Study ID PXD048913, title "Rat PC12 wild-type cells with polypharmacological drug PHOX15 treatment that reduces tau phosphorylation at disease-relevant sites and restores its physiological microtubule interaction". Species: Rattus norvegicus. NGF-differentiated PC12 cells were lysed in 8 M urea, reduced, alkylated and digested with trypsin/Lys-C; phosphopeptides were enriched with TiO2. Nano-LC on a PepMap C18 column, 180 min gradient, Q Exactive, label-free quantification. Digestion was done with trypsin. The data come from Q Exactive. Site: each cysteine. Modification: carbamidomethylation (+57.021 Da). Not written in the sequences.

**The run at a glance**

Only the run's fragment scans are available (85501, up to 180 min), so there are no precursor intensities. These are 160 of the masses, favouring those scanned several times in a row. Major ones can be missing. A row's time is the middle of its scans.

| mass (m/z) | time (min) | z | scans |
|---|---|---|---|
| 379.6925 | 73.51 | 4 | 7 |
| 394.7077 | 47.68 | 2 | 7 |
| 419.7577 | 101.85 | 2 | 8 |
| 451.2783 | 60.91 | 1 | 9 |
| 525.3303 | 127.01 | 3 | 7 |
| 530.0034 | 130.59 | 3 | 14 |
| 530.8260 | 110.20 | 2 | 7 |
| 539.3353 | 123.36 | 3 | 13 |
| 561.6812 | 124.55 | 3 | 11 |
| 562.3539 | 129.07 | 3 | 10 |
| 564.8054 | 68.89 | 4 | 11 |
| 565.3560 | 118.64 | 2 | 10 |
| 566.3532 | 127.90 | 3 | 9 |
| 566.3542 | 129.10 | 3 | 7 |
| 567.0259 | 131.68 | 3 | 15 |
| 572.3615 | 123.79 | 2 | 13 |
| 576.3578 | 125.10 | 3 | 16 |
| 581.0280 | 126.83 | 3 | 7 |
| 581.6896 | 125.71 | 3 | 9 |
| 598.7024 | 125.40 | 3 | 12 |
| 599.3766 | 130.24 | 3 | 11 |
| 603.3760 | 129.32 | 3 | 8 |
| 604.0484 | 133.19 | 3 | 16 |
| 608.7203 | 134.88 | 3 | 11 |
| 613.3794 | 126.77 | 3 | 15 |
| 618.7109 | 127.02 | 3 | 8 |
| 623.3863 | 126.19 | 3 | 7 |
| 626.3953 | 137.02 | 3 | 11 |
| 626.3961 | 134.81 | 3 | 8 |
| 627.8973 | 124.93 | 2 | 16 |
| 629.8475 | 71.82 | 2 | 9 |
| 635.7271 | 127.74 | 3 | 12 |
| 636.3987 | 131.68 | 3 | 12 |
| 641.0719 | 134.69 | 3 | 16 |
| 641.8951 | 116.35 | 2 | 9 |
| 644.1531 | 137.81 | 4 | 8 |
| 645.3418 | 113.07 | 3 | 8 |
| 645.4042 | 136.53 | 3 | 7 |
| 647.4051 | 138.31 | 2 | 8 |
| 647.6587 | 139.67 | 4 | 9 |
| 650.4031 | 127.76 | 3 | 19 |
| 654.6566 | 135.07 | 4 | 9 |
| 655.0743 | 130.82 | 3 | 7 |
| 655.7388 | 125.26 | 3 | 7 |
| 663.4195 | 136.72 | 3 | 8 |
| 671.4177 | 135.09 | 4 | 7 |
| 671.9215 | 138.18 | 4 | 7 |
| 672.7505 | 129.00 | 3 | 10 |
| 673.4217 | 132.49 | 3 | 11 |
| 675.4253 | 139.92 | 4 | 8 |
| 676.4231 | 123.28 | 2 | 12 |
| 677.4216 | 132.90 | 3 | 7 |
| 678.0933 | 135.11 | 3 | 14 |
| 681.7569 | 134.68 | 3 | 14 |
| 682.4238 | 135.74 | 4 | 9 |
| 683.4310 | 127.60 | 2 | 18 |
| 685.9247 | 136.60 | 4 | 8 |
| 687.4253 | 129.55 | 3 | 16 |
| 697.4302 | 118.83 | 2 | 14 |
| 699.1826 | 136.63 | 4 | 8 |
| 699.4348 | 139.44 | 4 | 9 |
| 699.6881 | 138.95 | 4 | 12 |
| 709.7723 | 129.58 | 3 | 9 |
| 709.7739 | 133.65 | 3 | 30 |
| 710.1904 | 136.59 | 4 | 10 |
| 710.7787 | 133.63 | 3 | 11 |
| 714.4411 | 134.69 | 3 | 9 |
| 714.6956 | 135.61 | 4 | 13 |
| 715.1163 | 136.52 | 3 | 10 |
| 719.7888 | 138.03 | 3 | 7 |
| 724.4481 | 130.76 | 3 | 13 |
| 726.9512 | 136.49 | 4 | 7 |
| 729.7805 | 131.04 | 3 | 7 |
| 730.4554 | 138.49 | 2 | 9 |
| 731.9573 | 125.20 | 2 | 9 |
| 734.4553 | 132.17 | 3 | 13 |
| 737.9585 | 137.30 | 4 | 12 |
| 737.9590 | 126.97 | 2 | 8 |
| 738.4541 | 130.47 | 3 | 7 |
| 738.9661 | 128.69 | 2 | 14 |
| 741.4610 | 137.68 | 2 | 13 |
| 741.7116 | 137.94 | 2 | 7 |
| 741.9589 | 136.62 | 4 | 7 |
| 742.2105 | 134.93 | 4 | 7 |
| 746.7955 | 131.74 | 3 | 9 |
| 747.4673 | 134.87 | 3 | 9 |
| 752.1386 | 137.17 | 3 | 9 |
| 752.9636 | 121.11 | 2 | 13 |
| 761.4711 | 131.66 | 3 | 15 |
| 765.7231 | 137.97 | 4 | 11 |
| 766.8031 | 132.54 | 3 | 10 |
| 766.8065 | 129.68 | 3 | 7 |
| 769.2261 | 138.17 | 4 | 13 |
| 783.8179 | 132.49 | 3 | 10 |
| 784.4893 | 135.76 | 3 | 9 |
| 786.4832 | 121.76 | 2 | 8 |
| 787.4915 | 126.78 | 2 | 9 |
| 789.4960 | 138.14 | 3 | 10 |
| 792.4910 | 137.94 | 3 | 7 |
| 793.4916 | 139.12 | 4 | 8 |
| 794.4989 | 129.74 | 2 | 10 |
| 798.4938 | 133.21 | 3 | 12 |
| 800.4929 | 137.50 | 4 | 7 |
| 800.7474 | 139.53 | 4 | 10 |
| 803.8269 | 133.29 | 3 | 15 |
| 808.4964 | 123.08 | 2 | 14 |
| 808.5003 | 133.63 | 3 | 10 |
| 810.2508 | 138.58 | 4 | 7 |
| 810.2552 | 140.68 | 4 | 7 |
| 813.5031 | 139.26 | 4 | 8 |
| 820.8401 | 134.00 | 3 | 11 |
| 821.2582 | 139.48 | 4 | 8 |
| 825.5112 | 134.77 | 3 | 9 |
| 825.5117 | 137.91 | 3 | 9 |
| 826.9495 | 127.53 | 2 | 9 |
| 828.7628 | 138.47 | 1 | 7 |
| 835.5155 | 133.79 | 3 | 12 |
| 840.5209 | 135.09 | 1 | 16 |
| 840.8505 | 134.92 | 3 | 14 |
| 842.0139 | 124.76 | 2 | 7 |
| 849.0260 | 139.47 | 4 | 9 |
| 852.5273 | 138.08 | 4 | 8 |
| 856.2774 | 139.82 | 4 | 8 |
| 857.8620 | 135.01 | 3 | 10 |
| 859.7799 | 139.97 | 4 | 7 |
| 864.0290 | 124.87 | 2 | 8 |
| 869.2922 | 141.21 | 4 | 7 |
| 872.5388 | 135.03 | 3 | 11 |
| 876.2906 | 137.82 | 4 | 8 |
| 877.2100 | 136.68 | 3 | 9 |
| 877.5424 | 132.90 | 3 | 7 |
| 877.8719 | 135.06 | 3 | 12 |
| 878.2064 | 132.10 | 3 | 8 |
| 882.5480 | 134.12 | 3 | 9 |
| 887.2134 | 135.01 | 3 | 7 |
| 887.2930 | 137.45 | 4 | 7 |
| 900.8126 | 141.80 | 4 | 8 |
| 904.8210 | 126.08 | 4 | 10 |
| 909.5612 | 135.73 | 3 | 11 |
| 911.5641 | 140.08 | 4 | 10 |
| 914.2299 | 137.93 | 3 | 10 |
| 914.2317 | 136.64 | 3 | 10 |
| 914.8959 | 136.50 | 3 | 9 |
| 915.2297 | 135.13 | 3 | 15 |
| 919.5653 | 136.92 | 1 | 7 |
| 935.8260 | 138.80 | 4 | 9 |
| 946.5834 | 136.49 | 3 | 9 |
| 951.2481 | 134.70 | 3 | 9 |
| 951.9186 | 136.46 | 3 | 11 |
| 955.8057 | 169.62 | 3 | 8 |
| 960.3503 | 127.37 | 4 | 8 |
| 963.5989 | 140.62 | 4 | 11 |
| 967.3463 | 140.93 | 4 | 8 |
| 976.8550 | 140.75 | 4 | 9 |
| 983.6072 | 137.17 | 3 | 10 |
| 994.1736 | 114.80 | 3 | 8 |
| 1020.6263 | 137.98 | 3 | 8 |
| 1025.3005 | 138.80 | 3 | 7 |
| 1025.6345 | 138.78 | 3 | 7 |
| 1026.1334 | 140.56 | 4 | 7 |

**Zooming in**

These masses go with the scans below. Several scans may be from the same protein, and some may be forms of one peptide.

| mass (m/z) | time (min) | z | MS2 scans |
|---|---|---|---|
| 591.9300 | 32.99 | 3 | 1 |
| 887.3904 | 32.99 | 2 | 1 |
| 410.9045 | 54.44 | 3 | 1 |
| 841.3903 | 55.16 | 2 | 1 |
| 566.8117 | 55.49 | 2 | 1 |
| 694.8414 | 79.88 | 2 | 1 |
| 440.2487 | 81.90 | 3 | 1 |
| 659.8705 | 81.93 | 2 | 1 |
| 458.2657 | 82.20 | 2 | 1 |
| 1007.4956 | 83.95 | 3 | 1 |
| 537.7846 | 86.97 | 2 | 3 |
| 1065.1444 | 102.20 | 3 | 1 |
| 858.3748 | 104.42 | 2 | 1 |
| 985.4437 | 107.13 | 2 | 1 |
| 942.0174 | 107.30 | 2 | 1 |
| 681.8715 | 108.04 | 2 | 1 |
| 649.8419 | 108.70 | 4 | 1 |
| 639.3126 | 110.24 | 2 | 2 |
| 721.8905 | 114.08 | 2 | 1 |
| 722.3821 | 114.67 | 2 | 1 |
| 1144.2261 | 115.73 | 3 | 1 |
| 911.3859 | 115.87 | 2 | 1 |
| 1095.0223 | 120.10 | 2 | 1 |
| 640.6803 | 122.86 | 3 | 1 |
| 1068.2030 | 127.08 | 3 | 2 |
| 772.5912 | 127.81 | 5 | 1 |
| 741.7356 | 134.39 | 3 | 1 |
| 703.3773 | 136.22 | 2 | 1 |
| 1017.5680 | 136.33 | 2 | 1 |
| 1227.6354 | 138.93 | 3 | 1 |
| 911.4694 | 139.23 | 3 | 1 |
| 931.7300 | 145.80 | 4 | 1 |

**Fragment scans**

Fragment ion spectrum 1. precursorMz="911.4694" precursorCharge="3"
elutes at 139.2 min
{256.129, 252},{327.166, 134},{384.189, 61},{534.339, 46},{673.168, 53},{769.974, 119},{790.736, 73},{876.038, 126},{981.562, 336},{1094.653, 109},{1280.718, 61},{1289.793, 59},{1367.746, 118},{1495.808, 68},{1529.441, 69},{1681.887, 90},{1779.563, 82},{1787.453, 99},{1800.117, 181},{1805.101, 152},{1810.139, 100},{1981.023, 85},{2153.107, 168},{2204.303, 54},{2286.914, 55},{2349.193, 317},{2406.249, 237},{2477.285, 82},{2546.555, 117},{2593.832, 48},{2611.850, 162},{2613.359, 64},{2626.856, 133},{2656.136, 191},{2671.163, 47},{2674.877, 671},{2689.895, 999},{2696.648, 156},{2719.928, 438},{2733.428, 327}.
Top hit: [Acetyl]-AAAAGPVGDGELWQSWLPNHVVFLR
Match probability: 99%
Source protein: Nuclear pore complex protein Nup88 (Nup88, O08658)
Peak labels: 256.129 b3+; 327.166 b4+; 384.189 b5+; 534.339 y4+; 981.562 y8+; 1094.653 y9+; 1280.718 y10+; 1367.746 y11+; 1495.808 y12+; 1681.887 y13+; 1981.023 y16+; 2153.107 y18+; 2349.193 y20+; 2406.249 y21+; 2477.285 y22+

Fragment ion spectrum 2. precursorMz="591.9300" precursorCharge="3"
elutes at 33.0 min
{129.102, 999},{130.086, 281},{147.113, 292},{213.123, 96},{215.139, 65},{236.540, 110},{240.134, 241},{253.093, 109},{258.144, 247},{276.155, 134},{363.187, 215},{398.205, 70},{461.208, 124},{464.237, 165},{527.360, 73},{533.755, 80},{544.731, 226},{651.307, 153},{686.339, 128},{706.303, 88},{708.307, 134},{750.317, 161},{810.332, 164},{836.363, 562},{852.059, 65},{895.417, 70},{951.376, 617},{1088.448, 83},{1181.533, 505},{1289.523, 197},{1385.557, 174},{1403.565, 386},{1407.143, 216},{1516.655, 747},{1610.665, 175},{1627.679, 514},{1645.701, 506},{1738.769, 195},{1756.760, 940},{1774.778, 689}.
Top hit: KELNSNHDGADETSEK
Match probability: 90%
Source protein: Isoform 2 of Protein SET (Set, Q63945-2) (or a close relative)
Peak labels: 129.102 y1-H2O+; 130.086 y1-NH3+; 147.113 y1+; 240.134 b2-H2O+; 253.093 internal HD; 258.144 b2+; 276.155 y2+; 363.187 y3+; 461.208 b8-NH3++; 464.237 y4+; 533.755 b10++; 544.731 y10++; 686.339 b6+; 706.303 b13++; 708.307 y6+; 750.317 y14-NH3++; 836.363 y8+; 951.376 y9+; 1088.448 y10+; 1181.533 b11+; 1289.523 y12+; 1385.557 y13-H2O+; 1403.565 y13+; 1516.655 y14+; 1610.665 b15-NH3+; 1627.679 b15+; 1645.701 y15+

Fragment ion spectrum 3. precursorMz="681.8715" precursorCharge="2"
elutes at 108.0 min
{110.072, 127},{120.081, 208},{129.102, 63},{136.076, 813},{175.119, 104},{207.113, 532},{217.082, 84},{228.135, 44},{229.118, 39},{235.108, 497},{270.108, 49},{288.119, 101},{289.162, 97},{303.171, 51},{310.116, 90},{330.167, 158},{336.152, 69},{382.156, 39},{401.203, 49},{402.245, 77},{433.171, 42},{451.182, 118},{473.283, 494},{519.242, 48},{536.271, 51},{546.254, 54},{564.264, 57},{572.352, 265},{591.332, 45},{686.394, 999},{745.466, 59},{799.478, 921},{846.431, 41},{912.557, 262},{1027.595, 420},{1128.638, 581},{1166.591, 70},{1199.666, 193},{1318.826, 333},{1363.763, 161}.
Top hit: YATDLLNVALNR
Match probability: 99%
Source protein: 3-keto-steroid reductase/17-beta-hydroxysteroid dehydrogenase 7 (Hsd17b7, Q62904)
Peak labels: 136.076 Imm-Y; 175.119 y1+; 207.113 a2+; 217.082 internal TD; 228.135 internal LN; 229.118 internal DL; 235.108 b2+; 270.108 internal ATD-H2O; 288.119 internal ATD; 289.162 y2+; 330.167 internal TDL; 336.152 b3+; 401.203 internal ATDL; 402.245 y3+; 433.171 b4-H2O+; 451.182 b4+; 473.283 y4+; 536.271 a5+; 546.254 b5-H2O+; 564.264 b5+; 572.352 y5+; 591.332 y11-H2O++; 686.394 y6+; 799.478 y7+; 912.557 y8+; 1027.595 y9+; 1128.638 y10+; 1199.666 y11+

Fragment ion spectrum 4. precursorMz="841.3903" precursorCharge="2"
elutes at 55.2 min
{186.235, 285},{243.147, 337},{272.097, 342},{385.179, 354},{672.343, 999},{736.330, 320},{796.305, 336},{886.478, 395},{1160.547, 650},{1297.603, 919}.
Top hit: [Carbamyl]-NNIHCNTIAPNAGSR
Match probability: 40%
Source protein: Peroxisomal multifunctional enzyme type 2 (Hsd17b4, P97852), if the peptide is right
Peak labels: 272.097 b2+; 385.179 b3+; 672.343 y7+; 796.305 b6+; 886.478 y9+; 1160.547 y11+; 1297.603 y12+

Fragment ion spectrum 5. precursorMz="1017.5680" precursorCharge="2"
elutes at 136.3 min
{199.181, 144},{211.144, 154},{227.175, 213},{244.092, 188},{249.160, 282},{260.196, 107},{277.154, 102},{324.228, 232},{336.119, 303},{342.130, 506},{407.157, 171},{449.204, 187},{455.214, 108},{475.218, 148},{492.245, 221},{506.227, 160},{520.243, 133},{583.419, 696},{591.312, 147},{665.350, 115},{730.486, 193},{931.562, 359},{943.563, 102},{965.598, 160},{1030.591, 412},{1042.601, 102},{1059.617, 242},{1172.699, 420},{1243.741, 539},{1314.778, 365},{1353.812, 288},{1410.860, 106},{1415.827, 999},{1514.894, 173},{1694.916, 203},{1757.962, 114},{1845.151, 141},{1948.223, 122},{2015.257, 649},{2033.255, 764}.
Top hit: LYGDAVTAALQSNFPLLLK
Match probability: 99%
Source protein: Cytochrome P450 20A1 (Cyp20a1, Q6P7D4)
Peak labels: 199.181 internal LL-CO; 211.144 internal PL; 227.175 internal LL; 244.092 internal GDA; 249.160 a2+; 260.196 y2+; 277.154 b2+; 324.228 internal PLL; 336.119 internal YGD; 407.157 internal YGDA; 449.204 b4+; 492.245 a5+; 520.243 b5+; 583.419 y5+; 730.486 y6+; 931.562 y8+; 1042.601 y9-NH3+; 1059.617 y9+; 1172.699 y10+; 1243.741 y11+; 1314.778 y12+; 1415.827 y13+; 1514.894 y14+; 1757.962 y17+

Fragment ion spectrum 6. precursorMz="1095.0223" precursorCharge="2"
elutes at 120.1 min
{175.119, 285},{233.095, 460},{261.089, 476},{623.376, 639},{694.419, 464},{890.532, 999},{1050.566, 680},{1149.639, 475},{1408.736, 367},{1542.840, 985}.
Top hit: EMFGSGTACVVCPVASILYK
Match probability: 90%
Source protein: Branched-chain-amino-acid aminotransferase, cytosolic (Bcat1, P54690)
Peak labels: 233.095 a2+; 261.089 b2+; 623.376 y5+; 694.419 y6+; 890.532 y8+; 1050.566 y9+; 1149.639 y10+; 1408.736 y12+

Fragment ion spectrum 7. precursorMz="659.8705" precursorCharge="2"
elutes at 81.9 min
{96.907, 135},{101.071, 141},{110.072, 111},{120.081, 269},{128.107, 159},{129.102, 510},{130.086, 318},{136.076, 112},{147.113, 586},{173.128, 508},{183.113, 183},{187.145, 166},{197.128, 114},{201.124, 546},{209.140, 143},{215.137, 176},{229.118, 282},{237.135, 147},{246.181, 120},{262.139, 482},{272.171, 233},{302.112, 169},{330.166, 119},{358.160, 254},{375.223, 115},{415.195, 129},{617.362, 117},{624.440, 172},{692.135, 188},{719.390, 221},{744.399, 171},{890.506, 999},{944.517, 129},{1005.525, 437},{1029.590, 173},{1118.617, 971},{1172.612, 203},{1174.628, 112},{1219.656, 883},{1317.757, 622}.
Top hit: VTLDYRPVIDK
Match probability: 99%
Source protein: Succinate dehydrogenase [ubiquinone] flavoprotein subunit, mitochondrial (Sdha, Q920L2)
Peak labels: 129.102 y1-H2O+; 130.086 y1-NH3+; 136.076 Imm-Y; 147.113 y1+; 173.128 a2+; 183.113 b2-H2O+; 187.145 internal TL-CO; 197.128 internal PV; 201.124 b2+; 215.137 internal TL; 229.118 internal LD; 262.139 y2+; 330.166 internal TLD; 375.223 y3+; 890.506 y7+; 944.517 b8+; 1005.525 y8+; 1118.617 y9+; 1172.612 b10+; 1219.656 y10+

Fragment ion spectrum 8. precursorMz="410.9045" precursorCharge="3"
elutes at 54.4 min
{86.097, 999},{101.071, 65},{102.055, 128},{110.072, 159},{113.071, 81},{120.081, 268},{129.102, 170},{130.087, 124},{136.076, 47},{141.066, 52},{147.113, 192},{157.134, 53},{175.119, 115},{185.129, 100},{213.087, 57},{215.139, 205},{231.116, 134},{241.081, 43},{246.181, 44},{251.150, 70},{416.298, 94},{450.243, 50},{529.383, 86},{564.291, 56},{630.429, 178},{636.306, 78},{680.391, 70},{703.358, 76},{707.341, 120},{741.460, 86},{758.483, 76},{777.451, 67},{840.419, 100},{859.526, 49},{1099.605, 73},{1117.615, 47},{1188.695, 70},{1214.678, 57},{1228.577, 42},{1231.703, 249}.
Top hit: LEETQTLLRK
Match probability: 99%
Source protein: Dynactin subunit 1 (Dctn1, P28023)
Peak labels: 86.097 Imm-L/I; 101.071 Imm-Q; 102.055 Imm-E; 129.102 y1-H2O+; 130.087 y1-NH3+; 147.113 y1+; 215.139 a2+; 416.298 y3+; 529.383 y4+; 630.429 y5+; 741.460 y6-NH3+; 758.483 y6+; 859.526 y7+; 1099.605 y9-H2O+; 1117.615 y9+

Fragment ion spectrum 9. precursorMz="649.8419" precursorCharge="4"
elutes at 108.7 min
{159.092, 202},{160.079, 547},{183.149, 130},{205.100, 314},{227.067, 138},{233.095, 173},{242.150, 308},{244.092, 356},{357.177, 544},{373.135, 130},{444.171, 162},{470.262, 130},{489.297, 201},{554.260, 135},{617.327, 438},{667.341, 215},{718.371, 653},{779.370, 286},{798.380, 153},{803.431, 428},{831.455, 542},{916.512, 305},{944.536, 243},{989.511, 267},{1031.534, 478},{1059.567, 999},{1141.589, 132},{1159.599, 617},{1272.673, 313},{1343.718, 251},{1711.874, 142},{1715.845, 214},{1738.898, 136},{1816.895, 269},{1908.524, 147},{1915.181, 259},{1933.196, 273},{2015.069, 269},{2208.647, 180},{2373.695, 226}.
Top hit: WLSYPETQHIPLSQHMLGFALK
Match probability: 60%
Source protein: Cytochrome P450 20A1 (Cyp20a1, Q6P7D4), if the peptide is right
Peak labels: 159.092 Imm-W; 916.512 y8+; 1031.534 b17++
Looks chimeric with: MTDQEAIQDLWQWRK (3+, m/z 649.98): 233.095 b2+; 489.297 y3+; 803.431 y5+; 1159.599 y8+; 1343.718 y10+; 1715.845 y13+; 1816.895 y14+

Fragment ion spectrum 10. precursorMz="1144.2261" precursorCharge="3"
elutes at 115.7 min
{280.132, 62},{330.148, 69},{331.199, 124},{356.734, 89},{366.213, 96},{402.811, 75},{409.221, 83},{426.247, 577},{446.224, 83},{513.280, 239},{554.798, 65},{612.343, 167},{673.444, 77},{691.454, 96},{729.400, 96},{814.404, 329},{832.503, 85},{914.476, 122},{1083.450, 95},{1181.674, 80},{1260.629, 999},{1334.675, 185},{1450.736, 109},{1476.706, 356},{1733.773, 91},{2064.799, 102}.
Top hit: ILHTLLASGEDALDFTQESEPSYVSDVSPPGR
Match probability: 90%
Source protein: Nuclear pore complex protein Nup93 (Nup93, Q66HC5)
Peak labels: 409.221 y4-NH3+; 426.247 y4+; 513.280 y5+; 612.343 y6+; 673.444 b6-H2O+; 691.454 b6+; 814.404 y8+; 1260.629 y12+; 1476.706 y14+; 1733.773 y16+

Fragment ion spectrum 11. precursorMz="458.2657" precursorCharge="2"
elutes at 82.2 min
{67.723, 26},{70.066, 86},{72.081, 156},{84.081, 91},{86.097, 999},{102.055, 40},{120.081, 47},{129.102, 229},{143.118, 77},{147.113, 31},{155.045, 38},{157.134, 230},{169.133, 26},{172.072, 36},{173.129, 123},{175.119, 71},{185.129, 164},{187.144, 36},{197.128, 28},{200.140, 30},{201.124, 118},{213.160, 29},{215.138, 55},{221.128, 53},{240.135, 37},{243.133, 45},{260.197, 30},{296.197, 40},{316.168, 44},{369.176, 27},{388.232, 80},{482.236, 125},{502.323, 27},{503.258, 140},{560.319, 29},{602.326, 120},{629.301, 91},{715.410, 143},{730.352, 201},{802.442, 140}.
Top hit: LSLVDVNR
Match probability: 99%
Source protein: SPRY domain-containing protein 4 (Spryd4, Q4FZT8)
Peak labels: 72.081 Imm-V; 86.097 Imm-L/I; 173.129 a2+; 175.119 y1+; 201.124 b2+; 213.160 internal LV; 296.197 b3-H2O+; 388.232 y3+; 503.258 y4+; 602.326 y5+; 715.410 y6+; 802.442 y7+

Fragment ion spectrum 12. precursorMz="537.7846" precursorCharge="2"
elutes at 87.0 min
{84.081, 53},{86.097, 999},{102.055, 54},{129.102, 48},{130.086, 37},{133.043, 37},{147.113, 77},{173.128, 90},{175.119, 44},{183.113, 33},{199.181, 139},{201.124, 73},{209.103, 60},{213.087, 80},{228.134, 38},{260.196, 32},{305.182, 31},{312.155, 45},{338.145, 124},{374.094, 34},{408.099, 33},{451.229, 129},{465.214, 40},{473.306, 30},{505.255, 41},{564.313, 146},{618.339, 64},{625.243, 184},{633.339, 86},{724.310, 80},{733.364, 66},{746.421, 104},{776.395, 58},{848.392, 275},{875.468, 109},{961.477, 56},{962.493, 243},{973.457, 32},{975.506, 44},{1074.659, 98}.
Top hit: ILDDICVAR
Match probability: 99%
Source protein: Lysine--tRNA ligase (Kars1, Q5XIM7)
Peak labels: 86.097 Imm-L/I; 133.043 Imm-C(cam); 175.119 y1+; 199.181 a2+; 505.255 y4+; 618.339 y5+; 733.364 y6+; 848.392 y7+; 961.477 y8+
Looks chimeric with: AHEILPDLVCCSAK (3+, m/z 538.27): 147.113 y1+; 209.103 b2+; 305.182 y3+; 338.145 b3+; 451.229 b4+; 465.214 y4+; 564.313 b5+; 625.243 y5+; 724.310 y6+; 776.395 b7+

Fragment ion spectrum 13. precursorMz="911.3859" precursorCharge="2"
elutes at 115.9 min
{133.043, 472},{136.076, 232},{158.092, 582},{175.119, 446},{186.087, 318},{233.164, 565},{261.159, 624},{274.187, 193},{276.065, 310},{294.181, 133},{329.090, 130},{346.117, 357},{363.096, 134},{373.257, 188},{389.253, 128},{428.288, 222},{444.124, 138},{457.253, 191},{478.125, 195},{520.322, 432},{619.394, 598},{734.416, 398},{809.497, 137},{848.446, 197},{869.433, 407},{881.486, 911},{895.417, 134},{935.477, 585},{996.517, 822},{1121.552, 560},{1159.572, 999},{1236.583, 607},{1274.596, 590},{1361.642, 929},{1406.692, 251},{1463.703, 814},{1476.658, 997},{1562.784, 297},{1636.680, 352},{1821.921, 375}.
Top hit: NACDSDYDFDVFVVR
Match probability: 90%
Source protein: NADH dehydrogenase [ubiquinone] flavoprotein 1, mitochondrial (Ndufv1, A0A8I6ALF5)
Peak labels: 133.043 Imm-C(cam); 136.076 Imm-Y; 158.092 a2+; 175.119 y1+; 186.087 b2+; 274.187 y2+; 276.065 internal CD; 329.090 b3-NH3+; 346.117 b3+; 363.096 internal CDS; 373.257 y3+; 444.124 b4-NH3+; 478.125 internal CDSD; 520.322 y4+; 619.394 y5+; 734.416 y6+; 881.486 y7+; 996.517 y8+; 1159.572 y9+; 1274.596 y10+; 1361.642 y11+; 1476.658 y12+; 1636.680 y13+
Looks chimeric with: LFVGGLDWSTTQETLR (2+, m/z 911.97): 261.159 b2+; 389.253 y3+; 848.446 y7+; 935.477 y8+; 1121.552 y9+; 1236.583 y10+; 1406.692 y12+; 1463.703 y13+; 1562.784 y14+

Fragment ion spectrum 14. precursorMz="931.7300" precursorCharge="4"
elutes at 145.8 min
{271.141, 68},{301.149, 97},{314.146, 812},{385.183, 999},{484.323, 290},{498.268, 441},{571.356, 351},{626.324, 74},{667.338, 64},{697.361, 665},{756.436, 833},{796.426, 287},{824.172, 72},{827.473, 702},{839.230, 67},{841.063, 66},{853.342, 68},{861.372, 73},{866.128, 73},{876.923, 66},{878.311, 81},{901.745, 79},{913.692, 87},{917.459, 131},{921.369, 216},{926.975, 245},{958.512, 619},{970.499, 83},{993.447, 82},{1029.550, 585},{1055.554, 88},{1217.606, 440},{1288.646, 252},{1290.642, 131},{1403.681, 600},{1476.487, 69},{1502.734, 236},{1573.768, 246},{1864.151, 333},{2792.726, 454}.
Top hit: [Carbamyl]-AQAALQAVNSVQSGNLALAASAAAVDAGMAMAGQSPVLR
Match probability: 40%
Source protein: Polypyrimidine tract-binding protein 1 (Ptbp1, Q00438), if the peptide is right
Peak labels: 271.141 internal QAA; 301.149 internal VNS; 314.146 b3+; 385.183 b4+; 484.323 y4+; 498.268 b5+; 571.356 y5+; 626.324 b6+; 697.361 b7+; 756.436 y7+; 796.426 b8+; 827.473 y8+; 958.512 y9+; 1029.550 y10+; 1217.606 y12+; 1288.646 y13+; 1403.681 y14+; 1502.734 y15+; 1573.768 y16+

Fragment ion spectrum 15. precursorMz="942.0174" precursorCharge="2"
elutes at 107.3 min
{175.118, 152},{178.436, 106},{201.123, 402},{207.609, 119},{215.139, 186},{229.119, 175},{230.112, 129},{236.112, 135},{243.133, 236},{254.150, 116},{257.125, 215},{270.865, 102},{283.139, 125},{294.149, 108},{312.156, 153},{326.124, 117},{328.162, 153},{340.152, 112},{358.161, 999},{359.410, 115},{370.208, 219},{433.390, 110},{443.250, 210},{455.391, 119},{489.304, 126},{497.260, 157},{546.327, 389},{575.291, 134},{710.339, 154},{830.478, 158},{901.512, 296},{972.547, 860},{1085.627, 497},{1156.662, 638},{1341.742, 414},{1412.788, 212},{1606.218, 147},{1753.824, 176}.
Top hit: LEDIANAALAANAVTQVAK
Match probability: 99%
Source protein: Sec1 family domain-containing protein 1 (Scfd1, Q62991)
Peak labels: 201.123 y2-NH3+; 215.139 a2+; 229.119 internal DI; 230.112 internal TQ; 243.133 b2+; 257.125 internal ANA; 328.162 internal ANAA; 340.152 b3-H2O+; 358.161 b3+; 370.208 internal IANA; 546.327 y5+; 710.339 b7-NH3+; 830.478 y8+; 901.512 y9+; 972.547 y10+; 1085.627 y11+; 1156.662 y12+; 1341.742 y14+; 1412.788 y15+

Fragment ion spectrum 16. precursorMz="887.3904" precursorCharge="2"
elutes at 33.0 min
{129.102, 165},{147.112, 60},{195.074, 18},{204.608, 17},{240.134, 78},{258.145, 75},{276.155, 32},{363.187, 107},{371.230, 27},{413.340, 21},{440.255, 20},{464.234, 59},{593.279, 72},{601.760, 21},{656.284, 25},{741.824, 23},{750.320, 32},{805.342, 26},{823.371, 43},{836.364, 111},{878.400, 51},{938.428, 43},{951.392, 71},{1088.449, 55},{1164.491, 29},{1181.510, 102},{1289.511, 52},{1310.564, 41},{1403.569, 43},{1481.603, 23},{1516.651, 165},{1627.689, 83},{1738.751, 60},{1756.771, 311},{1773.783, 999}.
Same neutral mass as scan 2, in a different charge state and at about the same time. The peaks in common include scan 2's y3+, y4+, y8+, y9+, y10+, y12+, y13+ and y14+.
Top hit: KELNSNHDGADETSEK
Match probability: 90%
Source protein: Isoform 2 of Protein SET (Set, Q63945-2) (or a close relative)
Peak labels: 129.102 y1-H2O+; 147.112 y1+; 240.134 b2-H2O+; 258.145 b2+; 276.155 y2+; 363.187 y3+; 371.230 b3+; 464.234 y4+; 593.279 y5+; 750.320 y14-NH3++; 805.342 b15-H2O++; 836.364 y8+; 878.400 parent-H2O++; 938.428 b8+; 951.392 y9+; 1088.449 y10+; 1164.491 b11-NH3+; 1181.510 b11+; 1289.511 y12+; 1310.564 b12+; 1403.569 y13+; 1481.603 b14-NH3+; 1516.651 y14+; 1627.689 b15+; 1773.783 parent+

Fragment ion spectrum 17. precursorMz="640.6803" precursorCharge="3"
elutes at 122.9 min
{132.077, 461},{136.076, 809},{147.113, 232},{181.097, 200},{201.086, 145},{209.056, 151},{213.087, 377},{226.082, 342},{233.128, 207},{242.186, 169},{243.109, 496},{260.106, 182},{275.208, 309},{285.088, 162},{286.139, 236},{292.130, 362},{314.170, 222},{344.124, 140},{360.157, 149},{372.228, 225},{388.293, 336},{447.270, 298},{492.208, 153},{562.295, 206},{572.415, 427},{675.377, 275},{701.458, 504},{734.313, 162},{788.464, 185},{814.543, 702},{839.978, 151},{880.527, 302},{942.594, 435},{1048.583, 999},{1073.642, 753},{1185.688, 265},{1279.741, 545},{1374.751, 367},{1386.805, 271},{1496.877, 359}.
Top hit: NQYQEALMQLEAILKK
Match probability: 99%
Source protein: Cytochrome P450 20A1 (Cyp20a1, Q6P7D4)
Peak labels: 136.076 Imm-Y; 147.113 y1+; 201.086 internal EA; 226.082 b2-NH3+; 242.186 internal LK; 243.109 b2+; 260.106 internal MQ; 275.208 y2+; 292.130 internal QY; 314.170 internal EAL; 388.293 y3+; 492.208 internal YQEA; 572.415 y5+; 701.458 y6+; 734.313 b6+; 814.543 y7+; 942.594 y8+; 1073.642 y9+; 1386.805 y12+

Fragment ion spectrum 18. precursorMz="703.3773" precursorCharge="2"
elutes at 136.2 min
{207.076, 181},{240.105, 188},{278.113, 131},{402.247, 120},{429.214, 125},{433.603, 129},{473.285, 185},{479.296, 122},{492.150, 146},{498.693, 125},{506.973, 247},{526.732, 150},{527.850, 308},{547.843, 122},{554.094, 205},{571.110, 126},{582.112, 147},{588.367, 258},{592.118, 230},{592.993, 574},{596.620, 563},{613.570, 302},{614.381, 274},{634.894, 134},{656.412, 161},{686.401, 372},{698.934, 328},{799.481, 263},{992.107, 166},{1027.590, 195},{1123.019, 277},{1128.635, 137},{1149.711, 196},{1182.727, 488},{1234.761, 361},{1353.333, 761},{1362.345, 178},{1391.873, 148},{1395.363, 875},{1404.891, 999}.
Top hit: [Carbamyl]-YATDLLNVALNR
Match probability: 35%
Source protein: 3-keto-steroid reductase/17-beta-hydroxysteroid dehydrogenase 7 (Hsd17b7, Q62904), if the peptide is right
Peak labels: 207.076 b1+; 278.113 b2+; 402.247 y3+; 473.285 y4+; 686.401 y6+; 799.481 y7+; 1027.590 y9+; 1128.635 y10+

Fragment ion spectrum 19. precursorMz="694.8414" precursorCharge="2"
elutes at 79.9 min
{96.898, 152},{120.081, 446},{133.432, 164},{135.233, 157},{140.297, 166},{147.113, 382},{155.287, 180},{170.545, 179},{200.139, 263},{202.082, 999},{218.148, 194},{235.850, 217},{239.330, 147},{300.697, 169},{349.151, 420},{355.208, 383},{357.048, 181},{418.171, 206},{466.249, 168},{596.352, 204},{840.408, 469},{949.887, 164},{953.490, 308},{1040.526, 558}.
Top hit: SNFSLEDIQHAK
Match probability: 99%
Source protein: 3-keto-steroid reductase/17-beta-hydroxysteroid dehydrogenase 7 (Hsd17b7, Q62904)
Peak labels: 120.081 Imm-F; 147.113 y1+; 200.139 y2-H2O+; 202.082 b2+; 218.148 y2+; 349.151 b3+; 355.208 y3+; 418.171 b4-H2O+; 466.249 y4-NH3+; 596.352 y5+; 840.408 y7+; 953.490 y8+; 1040.526 y9+

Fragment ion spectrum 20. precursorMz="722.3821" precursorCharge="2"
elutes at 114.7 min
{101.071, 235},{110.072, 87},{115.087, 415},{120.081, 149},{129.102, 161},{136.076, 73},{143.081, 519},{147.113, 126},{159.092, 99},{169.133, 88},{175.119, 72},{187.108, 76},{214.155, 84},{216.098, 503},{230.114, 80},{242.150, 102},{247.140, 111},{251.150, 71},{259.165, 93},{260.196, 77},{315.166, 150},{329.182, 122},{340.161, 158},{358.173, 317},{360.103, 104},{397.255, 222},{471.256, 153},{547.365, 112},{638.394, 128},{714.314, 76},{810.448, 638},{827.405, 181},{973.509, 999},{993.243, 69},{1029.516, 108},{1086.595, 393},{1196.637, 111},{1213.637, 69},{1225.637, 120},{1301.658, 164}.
Top hit: [Carbamyl]-VSQLYGDLQHLK
Match probability: 85%
Source protein: Succinate dehydrogenase [ubiquinone] flavoprotein subunit, mitochondrial (Sdha, Q920L2)
Peak labels: 101.071 Imm-Q; 110.072 Imm-H; 115.087 a1+; 129.102 y1-H2O+; 136.076 Imm-Y; 143.081 b1+; 147.113 y1+; 214.155 internal QL-CO; 216.098 internal SQ; 230.114 b2+; 242.150 internal QL; 251.150 internal HL; 260.196 y2+; 329.182 internal SQL; 340.161 b3-H2O+; 358.173 b3+; 397.255 y3+; 471.256 b4+; 638.394 y5+; 810.448 y7+; 973.509 y8+; 1086.595 y9+; 1196.637 y10-H2O+

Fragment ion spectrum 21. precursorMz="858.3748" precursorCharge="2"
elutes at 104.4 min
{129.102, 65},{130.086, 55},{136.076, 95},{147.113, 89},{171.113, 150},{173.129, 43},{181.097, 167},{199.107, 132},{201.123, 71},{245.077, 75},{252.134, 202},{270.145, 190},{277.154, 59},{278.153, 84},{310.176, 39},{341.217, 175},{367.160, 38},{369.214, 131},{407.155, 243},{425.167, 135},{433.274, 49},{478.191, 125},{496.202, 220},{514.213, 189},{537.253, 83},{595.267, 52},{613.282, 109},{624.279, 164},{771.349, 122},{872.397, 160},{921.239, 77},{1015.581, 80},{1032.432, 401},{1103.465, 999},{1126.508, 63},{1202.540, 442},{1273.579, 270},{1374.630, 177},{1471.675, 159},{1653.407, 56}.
Top hit: EDPTAVACTFSCVMK
Match probability: 99%
Source protein: Coatomer subunit gamma-1 (Copg1, Q4AEF8)
Peak labels: 129.102 y1-H2O+; 130.086 y1-NH3+; 147.113 y1+; 171.113 internal AV; 181.097 internal PT-H2O; 199.107 internal PT; 245.077 b2+; 252.134 internal PTA-H2O; 270.145 internal PTA; 278.153 y2+; 369.214 internal PTAV; 425.167 b4-H2O+; 496.202 b5-H2O+; 514.213 b5+; 537.253 y4+; 595.267 b6-H2O+; 613.282 b6+; 624.279 y5+; 771.349 y6+; 872.397 y7+; 1032.432 y8+; 1103.465 y9+; 1202.540 y10+; 1273.579 y11+; 1374.630 y12+; 1471.675 y13+

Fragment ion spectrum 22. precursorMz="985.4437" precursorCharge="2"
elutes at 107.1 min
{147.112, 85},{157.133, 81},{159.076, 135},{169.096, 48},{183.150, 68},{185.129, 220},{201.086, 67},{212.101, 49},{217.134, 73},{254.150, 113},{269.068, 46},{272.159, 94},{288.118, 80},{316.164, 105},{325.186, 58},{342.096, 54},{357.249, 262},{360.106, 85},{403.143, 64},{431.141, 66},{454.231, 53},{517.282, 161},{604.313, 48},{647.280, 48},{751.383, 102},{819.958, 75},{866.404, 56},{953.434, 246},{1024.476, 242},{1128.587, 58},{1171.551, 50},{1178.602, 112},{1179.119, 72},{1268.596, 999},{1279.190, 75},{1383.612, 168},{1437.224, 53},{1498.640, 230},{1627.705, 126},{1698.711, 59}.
Top hit: LASAEDDPFASDFSCPIK
Match probability: 99%
Source protein: Nuclear pore complex protein Nup88 (Nup88, O08658)
Peak labels: 147.112 y1+; 157.133 a2+; 159.076 internal AS; 185.129 b2+; 201.086 internal AE; 254.150 b3-H2O+; 272.159 b3+; 288.118 internal SAE; 316.164 internal PFA; 325.186 b4-H2O+; 357.249 y3+; 360.106 internal EDD; 403.143 internal SAED; 431.141 internal AEDD; 454.231 b5-H2O+; 517.282 y4+; 604.313 y5+; 751.383 y6+; 866.404 y7+; 953.434 y8+; 1024.476 y9+; 1171.551 y10+; 1268.596 y11+; 1383.612 y12+; 1498.640 y13+; 1627.705 y14+; 1698.711 y15+

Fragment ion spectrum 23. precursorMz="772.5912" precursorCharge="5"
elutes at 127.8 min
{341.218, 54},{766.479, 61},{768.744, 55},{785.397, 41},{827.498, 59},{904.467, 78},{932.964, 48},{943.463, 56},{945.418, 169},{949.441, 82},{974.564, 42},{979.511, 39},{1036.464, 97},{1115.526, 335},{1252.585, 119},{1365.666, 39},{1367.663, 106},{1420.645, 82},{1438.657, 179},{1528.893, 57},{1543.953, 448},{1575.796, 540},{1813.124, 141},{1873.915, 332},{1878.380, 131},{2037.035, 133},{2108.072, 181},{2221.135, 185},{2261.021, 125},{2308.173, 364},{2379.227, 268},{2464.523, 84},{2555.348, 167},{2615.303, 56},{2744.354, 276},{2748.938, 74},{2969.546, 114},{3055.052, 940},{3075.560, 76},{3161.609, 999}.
Top hit: LSGDSNPLHIDPSFASIAGFEKPILHGLCTFGFSAR
Match probability: 90%
Source protein: Peroxisomal multifunctional enzyme type 2 (Hsd17b4, P97852)
Peak labels: 785.397 y7+; 945.418 y8+; 1115.526 y10+; 1252.585 y11+; 1365.666 y12+; 1575.796 y14+; 2037.035 y18+; 2108.072 y19+; 2221.135 y20+; 2308.173 y21+; 2379.227 y22+; 2744.354 b26+; 3075.560 y28+

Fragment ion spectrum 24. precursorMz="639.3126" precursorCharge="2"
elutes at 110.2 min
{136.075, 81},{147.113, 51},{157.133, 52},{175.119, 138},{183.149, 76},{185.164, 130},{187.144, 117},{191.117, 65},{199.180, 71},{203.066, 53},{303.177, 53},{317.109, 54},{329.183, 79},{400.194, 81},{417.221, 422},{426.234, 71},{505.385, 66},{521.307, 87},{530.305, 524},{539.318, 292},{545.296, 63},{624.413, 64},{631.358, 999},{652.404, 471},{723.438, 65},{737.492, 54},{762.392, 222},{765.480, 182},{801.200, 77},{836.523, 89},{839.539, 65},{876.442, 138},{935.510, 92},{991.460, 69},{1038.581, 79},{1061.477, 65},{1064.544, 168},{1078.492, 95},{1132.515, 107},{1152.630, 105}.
Top hit: KAEEMSGEIQR
Match probability: 90%
Source protein: GB1/RHD3-type G domain-containing protein (ENSRNOG00000066766, A0A8I5YC51)
Peak labels: 175.119 y1+; 303.177 y2+; 329.183 b3+; 545.296 y4+; 1061.477 y9-NH3+; 1078.492 y9+; 1132.515 y10-NH3+
Looks chimeric with: IPLSQLLASDNMTINQR (3+, m/z 638.68): 417.221 y3+; 530.305 y4+; 539.318 b5+; 652.404 b6+; 762.392 y6+; 836.523 b8+; 876.442 y7+; 991.460 y8+; 1038.581 b10+; 1152.630 b11+

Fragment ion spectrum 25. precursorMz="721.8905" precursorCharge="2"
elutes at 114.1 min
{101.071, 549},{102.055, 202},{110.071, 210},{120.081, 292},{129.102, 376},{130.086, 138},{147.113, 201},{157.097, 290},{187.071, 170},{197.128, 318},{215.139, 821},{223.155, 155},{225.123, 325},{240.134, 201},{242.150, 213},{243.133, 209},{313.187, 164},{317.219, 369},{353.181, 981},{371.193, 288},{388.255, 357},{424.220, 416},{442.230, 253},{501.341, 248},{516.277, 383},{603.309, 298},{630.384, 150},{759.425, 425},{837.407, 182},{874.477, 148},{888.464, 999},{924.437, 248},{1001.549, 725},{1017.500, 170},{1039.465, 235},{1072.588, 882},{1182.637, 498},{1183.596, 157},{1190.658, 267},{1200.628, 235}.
Top hit: ELQALEEELAGLK
Match probability: 99%
Source protein: Structural maintenance of chromosomes protein (Smc2, D4A5Q2)
Peak labels: 101.071 Imm-Q; 102.055 a1+; 129.102 y1-H2O+; 130.086 y1-NH3+; 147.113 y1+; 215.139 a2+; 225.123 b2-H2O+; 242.150 internal LQ; 243.133 b2+; 313.187 internal LQA; 317.219 y3+; 353.181 b3-H2O+; 371.193 b3+; 388.255 y4+; 424.220 b4-H2O+; 442.230 b4+; 501.341 y5+; 630.384 y6+; 759.425 y7+; 888.464 y8+; 924.437 b8-H2O+; 1001.549 y9+; 1072.588 y10+; 1182.637 y11-H2O+; 1183.596 b11+

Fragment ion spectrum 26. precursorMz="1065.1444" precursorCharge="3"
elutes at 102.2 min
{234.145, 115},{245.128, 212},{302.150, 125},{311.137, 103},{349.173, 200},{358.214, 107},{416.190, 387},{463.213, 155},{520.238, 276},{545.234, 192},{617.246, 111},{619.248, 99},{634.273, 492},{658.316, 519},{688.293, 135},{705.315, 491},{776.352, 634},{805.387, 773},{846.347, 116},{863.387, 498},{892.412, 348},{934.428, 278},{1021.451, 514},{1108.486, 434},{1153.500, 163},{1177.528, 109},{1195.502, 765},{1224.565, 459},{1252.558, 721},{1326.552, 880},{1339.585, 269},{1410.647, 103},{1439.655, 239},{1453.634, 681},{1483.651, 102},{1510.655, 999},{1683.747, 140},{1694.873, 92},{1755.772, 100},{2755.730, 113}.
Top hit: RGSDELFSTCVSNGPFIMSSSASAANGNDSK
Match probability: 99%
Source protein: Polypyrimidine tract-binding protein 1 (Ptbp1, Q00438)
Peak labels: 234.145 y2+; 245.128 internal PF; 302.150 internal GPF; 349.173 y3+; 358.214 internal PFI; 416.190 b4+; 463.213 y4+; 520.238 y5+; 545.234 b5+; 617.246 y6-NH3+; 634.273 y6+; 658.316 b6+; 688.293 y7-NH3+; 705.315 y7+; 776.352 y8+; 805.387 b7+; 846.347 y9-NH3+; 863.387 y9+; 892.412 b8+; 934.428 y10+; 1021.451 y11+; 1108.486 y12+; 1153.500 b10+; 1177.528 y13-H2O+; 1195.502 y13+; 1224.565 a11+; 1252.558 b11+; 1326.552 y14+; 1339.585 b12+; 1439.655 y15+; 1453.634 b13+; 1510.655 b14+; 1683.747 y17+

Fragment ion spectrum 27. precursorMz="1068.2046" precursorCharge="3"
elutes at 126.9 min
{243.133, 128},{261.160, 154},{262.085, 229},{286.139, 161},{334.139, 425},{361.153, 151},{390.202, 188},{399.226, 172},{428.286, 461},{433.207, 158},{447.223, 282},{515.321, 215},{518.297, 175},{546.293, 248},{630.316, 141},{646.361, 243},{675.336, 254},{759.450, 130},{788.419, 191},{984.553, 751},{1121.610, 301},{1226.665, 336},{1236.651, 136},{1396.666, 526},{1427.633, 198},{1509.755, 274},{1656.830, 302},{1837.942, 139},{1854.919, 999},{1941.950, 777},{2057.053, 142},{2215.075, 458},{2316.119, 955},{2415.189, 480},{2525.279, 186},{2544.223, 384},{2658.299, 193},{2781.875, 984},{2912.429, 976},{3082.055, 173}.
Top hit: LVGEFLEVTCISPTFICDHPQIMSPLAK
Match probability: 99%
Source protein: Lysine--tRNA ligase (Kars1, Q5XIM7)
Peak labels: 243.133 internal LE; 261.160 internal FL; 262.085 internal TC; 286.139 internal VGE; 334.139 internal GEF; 361.153 internal VTC; 390.202 internal EFL; 399.226 b4+; 428.286 y4+; 433.207 internal VGEF; 447.223 internal GEFL; 515.321 y5+; 518.297 a5+; 546.293 b5+; 646.361 y6+; 759.450 y7+; 788.419 b7+; 984.553 y9+; 1121.610 y10+; 1236.651 y11+; 1396.666 y12+; 1509.755 y13+; 1656.830 y14+; 1854.919 y16+; 1941.950 y17+; 2215.075 y19+; 2316.119 b20+; 2415.189 y21+; 2544.223 y22+

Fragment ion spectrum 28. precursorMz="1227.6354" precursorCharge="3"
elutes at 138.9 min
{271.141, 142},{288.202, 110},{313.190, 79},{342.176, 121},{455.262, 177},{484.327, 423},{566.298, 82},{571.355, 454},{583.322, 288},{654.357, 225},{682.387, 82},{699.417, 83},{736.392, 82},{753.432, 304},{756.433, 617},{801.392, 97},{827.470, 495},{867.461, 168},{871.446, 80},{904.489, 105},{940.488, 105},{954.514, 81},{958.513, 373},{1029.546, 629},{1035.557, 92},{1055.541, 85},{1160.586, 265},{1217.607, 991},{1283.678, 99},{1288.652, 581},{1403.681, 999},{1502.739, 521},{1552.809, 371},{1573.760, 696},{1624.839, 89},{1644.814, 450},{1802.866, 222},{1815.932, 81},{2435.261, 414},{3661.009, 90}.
Top hit: AQAALQAVNSVQSGNLALAASAAAVDAGMAMAGQSPVLR
Match probability: 99%
Source protein: Polypyrimidine tract-binding protein 1 (Ptbp1, Q00438)
Peak labels: 271.141 b3+; 288.202 y2+; 342.176 b4+; 455.262 b5+; 484.327 y4+; 566.298 b6-NH3+; 571.355 y5+; 583.322 b6+; 654.357 b7+; 682.387 y6-NH3+; 699.417 y6+; 736.392 b8-NH3+; 753.432 b8+; 756.433 y7+; 827.470 y8+; 867.461 b9+; 940.488 y9-H2O+; 954.514 b10+; 958.513 y9+; 1029.546 y10+; 1035.557 b11-H2O+; 1160.586 y11+; 1217.607 y12+; 1288.652 y13+; 1403.681 y14+; 1502.739 y15+; 1552.809 b16+; 1573.760 y16+; 1644.814 y17+; 1802.866 y19+

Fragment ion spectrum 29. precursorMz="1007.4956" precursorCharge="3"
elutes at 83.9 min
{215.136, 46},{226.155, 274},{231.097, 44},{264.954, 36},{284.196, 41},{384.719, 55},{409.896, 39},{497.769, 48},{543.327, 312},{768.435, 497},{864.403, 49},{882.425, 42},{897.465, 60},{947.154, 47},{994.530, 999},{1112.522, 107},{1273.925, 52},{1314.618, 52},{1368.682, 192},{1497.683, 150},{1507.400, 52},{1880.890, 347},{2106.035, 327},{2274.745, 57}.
Top hit: LGLTEQASDPKPGASAEGSTEPEPQPLTGR
Match probability: 90%
Source protein: Telomeric repeat-binding factor 2-interacting protein 1 (Terf2ip, Q5EAN7)
Peak labels: 226.155 internal PK; 231.097 internal TE; 284.196 b3+; 384.719 y7++; 497.769 y9++; 543.327 y5+; 768.435 y7+; 897.465 y8+; 994.530 y9+; 1368.682 y13+; 1880.890 y19+; 2106.035 y21+

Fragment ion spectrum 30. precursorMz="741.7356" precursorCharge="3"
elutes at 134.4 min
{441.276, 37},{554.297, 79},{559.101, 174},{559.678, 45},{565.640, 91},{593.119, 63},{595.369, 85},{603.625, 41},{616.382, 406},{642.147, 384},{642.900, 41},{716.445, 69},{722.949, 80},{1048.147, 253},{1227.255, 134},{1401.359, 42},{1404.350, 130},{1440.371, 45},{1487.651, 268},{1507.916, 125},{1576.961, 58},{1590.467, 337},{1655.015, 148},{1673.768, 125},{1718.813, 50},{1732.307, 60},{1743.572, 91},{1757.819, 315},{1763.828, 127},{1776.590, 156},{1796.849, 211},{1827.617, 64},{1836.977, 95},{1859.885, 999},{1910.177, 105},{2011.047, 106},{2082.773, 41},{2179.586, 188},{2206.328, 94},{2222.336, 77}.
Top hit: LVSSPQTIMELFFQEVARK
Match probability: 60%
Source protein: Nucleoporin 160 (Nup160, D3ZBL6), if the peptide is right
Peak labels: 1836.977 y15+; 2011.047 y17+

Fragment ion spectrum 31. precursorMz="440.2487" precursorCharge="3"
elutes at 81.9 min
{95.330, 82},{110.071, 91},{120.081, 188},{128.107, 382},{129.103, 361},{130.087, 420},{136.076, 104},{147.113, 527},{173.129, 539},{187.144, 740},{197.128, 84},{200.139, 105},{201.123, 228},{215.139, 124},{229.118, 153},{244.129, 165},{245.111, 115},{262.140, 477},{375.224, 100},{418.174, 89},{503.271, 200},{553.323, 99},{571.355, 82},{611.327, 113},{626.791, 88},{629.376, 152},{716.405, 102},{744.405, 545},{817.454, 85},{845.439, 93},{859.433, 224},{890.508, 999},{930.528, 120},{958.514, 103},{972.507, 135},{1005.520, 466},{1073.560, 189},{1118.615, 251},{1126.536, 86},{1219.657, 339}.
Same neutral mass as scan 7, at another charge and at about the same time. Recurring here: that scan's b2+, y1+, y2+, y3+, y7+, y8+, y9+ and y10+.
Top hit: VTLDYRPVIDK
Match probability: 99%
Source protein: Succinate dehydrogenase [ubiquinone] flavoprotein subunit, mitochondrial (Sdha, Q920L2)
Peak labels: 129.103 y1-H2O+; 130.087 y1-NH3+; 136.076 Imm-Y; 147.113 y1+; 173.129 a2+; 187.144 internal TL-CO; 197.128 internal PV; 201.123 b2+; 215.139 internal TL; 229.118 internal LD; 244.129 y2-H2O+; 245.111 y2-NH3+; 262.140 y2+; 375.224 y3+; 503.271 y8++; 571.355 y5+; 817.454 a7+; 845.439 b7+; 890.508 y7+; 1005.520 y8+; 1118.615 y9+; 1219.657 y10+

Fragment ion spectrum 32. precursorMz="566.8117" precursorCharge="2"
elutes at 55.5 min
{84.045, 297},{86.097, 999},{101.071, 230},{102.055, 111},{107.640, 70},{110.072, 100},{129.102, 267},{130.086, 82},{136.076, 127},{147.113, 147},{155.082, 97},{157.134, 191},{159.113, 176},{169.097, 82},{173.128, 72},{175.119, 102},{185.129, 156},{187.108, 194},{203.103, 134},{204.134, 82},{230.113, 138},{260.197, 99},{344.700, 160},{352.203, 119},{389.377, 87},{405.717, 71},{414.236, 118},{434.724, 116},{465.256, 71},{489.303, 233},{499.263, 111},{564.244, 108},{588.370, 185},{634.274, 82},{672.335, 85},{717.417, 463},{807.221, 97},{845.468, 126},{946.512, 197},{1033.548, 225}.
Top hit: VSTQEVGTAIK
Match probability: 99%
Source protein: Telomeric repeat-binding factor 2-interacting protein 1 (Terf2ip, Q5EAN7)
Peak labels: 84.045 Imm-E-H2O; 86.097 Imm-L/I; 101.071 Imm-Q; 102.055 Imm-E; 129.102 y1-H2O+; 130.086 y1-NH3+; 147.113 y1+; 157.134 internal AI-CO; 159.113 a2+; 169.097 b2-H2O+; 185.129 internal AI; 187.108 b2+; 230.113 internal TQ; 260.197 y2+; 414.236 y8-H2O++; 465.256 y9-NH3++; 489.303 y5+; 588.370 y6+; 717.417 y7+; 845.468 y8+; 946.512 y9+; 1033.548 y10+

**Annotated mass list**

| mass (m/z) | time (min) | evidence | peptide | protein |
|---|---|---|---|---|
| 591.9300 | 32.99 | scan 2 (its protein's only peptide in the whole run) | KELNSNHDGADETSEK | Set (or a close relative) (rests on one peptide) |
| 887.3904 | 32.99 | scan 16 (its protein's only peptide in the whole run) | KELNSNHDGADETSEK | Set (or a close relative) (rests on one peptide) |
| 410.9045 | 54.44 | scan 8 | LEETQTLLRK | Dctn1 |
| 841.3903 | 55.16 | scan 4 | [Carbamyl]-NNIHCNTIAPNAGSR (only a guess) | Hsd17b4, if the peptide is right |
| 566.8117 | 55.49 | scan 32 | VSTQEVGTAIK | Terf2ip |
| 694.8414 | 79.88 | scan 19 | SNFSLEDIQHAK | Hsd17b7 |
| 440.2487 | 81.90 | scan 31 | VTLDYRPVIDK | Sdha |
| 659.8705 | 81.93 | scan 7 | VTLDYRPVIDK | Sdha |
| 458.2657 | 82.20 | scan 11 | LSLVDVNR | Spryd4 |
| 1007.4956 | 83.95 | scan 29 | LGLTEQASDPKPGASAEGSTEPEPQPLTGR | Terf2ip |
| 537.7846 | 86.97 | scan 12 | ILDDICVAR | Kars1 |
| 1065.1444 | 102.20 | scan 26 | RGSDELFSTCVSNGPFIMSSSASAANGNDSK | Ptbp1 |
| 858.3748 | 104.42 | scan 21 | EDPTAVACTFSCVMK | Copg1 |
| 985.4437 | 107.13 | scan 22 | LASAEDDPFASDFSCPIK | Nup88 |
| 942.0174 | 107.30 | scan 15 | LEDIANAALAANAVTQVAK | Scfd1 |
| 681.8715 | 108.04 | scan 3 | YATDLLNVALNR | Hsd17b7 |
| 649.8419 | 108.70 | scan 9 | WLSYPETQHIPLSQHMLGFALK (uncertain) | Cyp20a1, if the peptide is right |
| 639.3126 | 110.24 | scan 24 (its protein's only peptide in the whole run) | KAEEMSGEIQR | GB1/RHD3-type G domain-containing protein (A0A8I5YC51) (rests on one peptide) |
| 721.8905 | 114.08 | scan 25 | ELQALEEELAGLK | Smc2 |
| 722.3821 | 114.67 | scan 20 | [Carbamyl]-VSQLYGDLQHLK | Sdha |
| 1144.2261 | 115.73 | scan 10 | ILHTLLASGEDALDFTQESEPSYVSDVSPPGR | Nup93 |
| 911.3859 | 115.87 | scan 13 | NACDSDYDFDVFVVR | Ndufv1 |
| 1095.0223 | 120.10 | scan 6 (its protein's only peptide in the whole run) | EMFGSGTACVVCPVASILYK | Bcat1 (rests on one peptide) |
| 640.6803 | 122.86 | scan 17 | NQYQEALMQLEAILKK | Cyp20a1 |
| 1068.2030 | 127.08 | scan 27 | LVGEFLEVTCISPTFICDHPQIMSPLAK | Kars1 |
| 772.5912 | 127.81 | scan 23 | LSGDSNPLHIDPSFASIAGFEKPILHGLCTFGFSAR | Hsd17b4 |
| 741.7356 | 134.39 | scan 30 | LVSSPQTIMELFFQEVARK (uncertain) | Nup160, if the peptide is right |
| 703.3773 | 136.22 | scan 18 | [Carbamyl]-YATDLLNVALNR (only a guess) | Hsd17b7, if the peptide is right |
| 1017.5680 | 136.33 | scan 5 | LYGDAVTAALQSNFPLLLK | Cyp20a1 |
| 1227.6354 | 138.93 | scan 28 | AQAALQAVNSVQSGNLALAASAAAVDAGMAMAGQSPVLR | Ptbp1 |
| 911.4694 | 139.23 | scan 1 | [Acetyl]-AAAAGPVGDGELWQSWLPNHVVFLR | Nup88 |
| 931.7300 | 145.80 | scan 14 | [Carbamyl]-AQAALQAVNSVQSGNLALAASAAAVDAGMAMAGQSPVLR (only a guess) | Ptbp1, if the peptide is right |

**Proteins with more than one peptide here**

- Scans 1 and 22: 2 peptides of Nuclear pore complex protein Nup88 (Nup88, O08658). These scans cover residues 2-26 and 378-395 of its 742 residues.
- Scans 3 and 19: 2 peptides of 3-keto-steroid reductase/17-beta-hydroxysteroid dehydrogenase 7 (Hsd17b7, Q62904). These scans cover residues 177-188 and 198-209 of its 334 residues. Scan 18 may belong here too.
- Scans 5 and 17: 2 peptides of Cytochrome P450 20A1 (Cyp20a1, Q6P7D4). These scans cover residues 126-144 and 222-237 of its 462 residues. Scan 9 may belong here too.
- Scans 7, 20 and 31: 2 peptides of Succinate dehydrogenase [ubiquinone] flavoprotein subunit, mitochondrial (Sdha, Q920L2). These scans cover residues 531-542 and 629-639 of its 656 residues.
- Scans 12 and 27: 2 peptides of Lysine--tRNA ligase (Kars1, Q5XIM7). These scans cover residues 451-459 and 476-503 of its 626 residues.
- Scans 26 and 28: 2 peptides of Polypyrimidine tract-binding protein 1 (Ptbp1, Q00438). These scans cover residues 14-44 and 146-184 of its 556 residues. Scan 14 may belong here too.
- Scans 29 and 32: 2 peptides of Telomeric repeat-binding factor 2-interacting protein 1 (Terf2ip, Q5EAN7). These scans cover residues 101-130 and 300-310 of its 393 residues.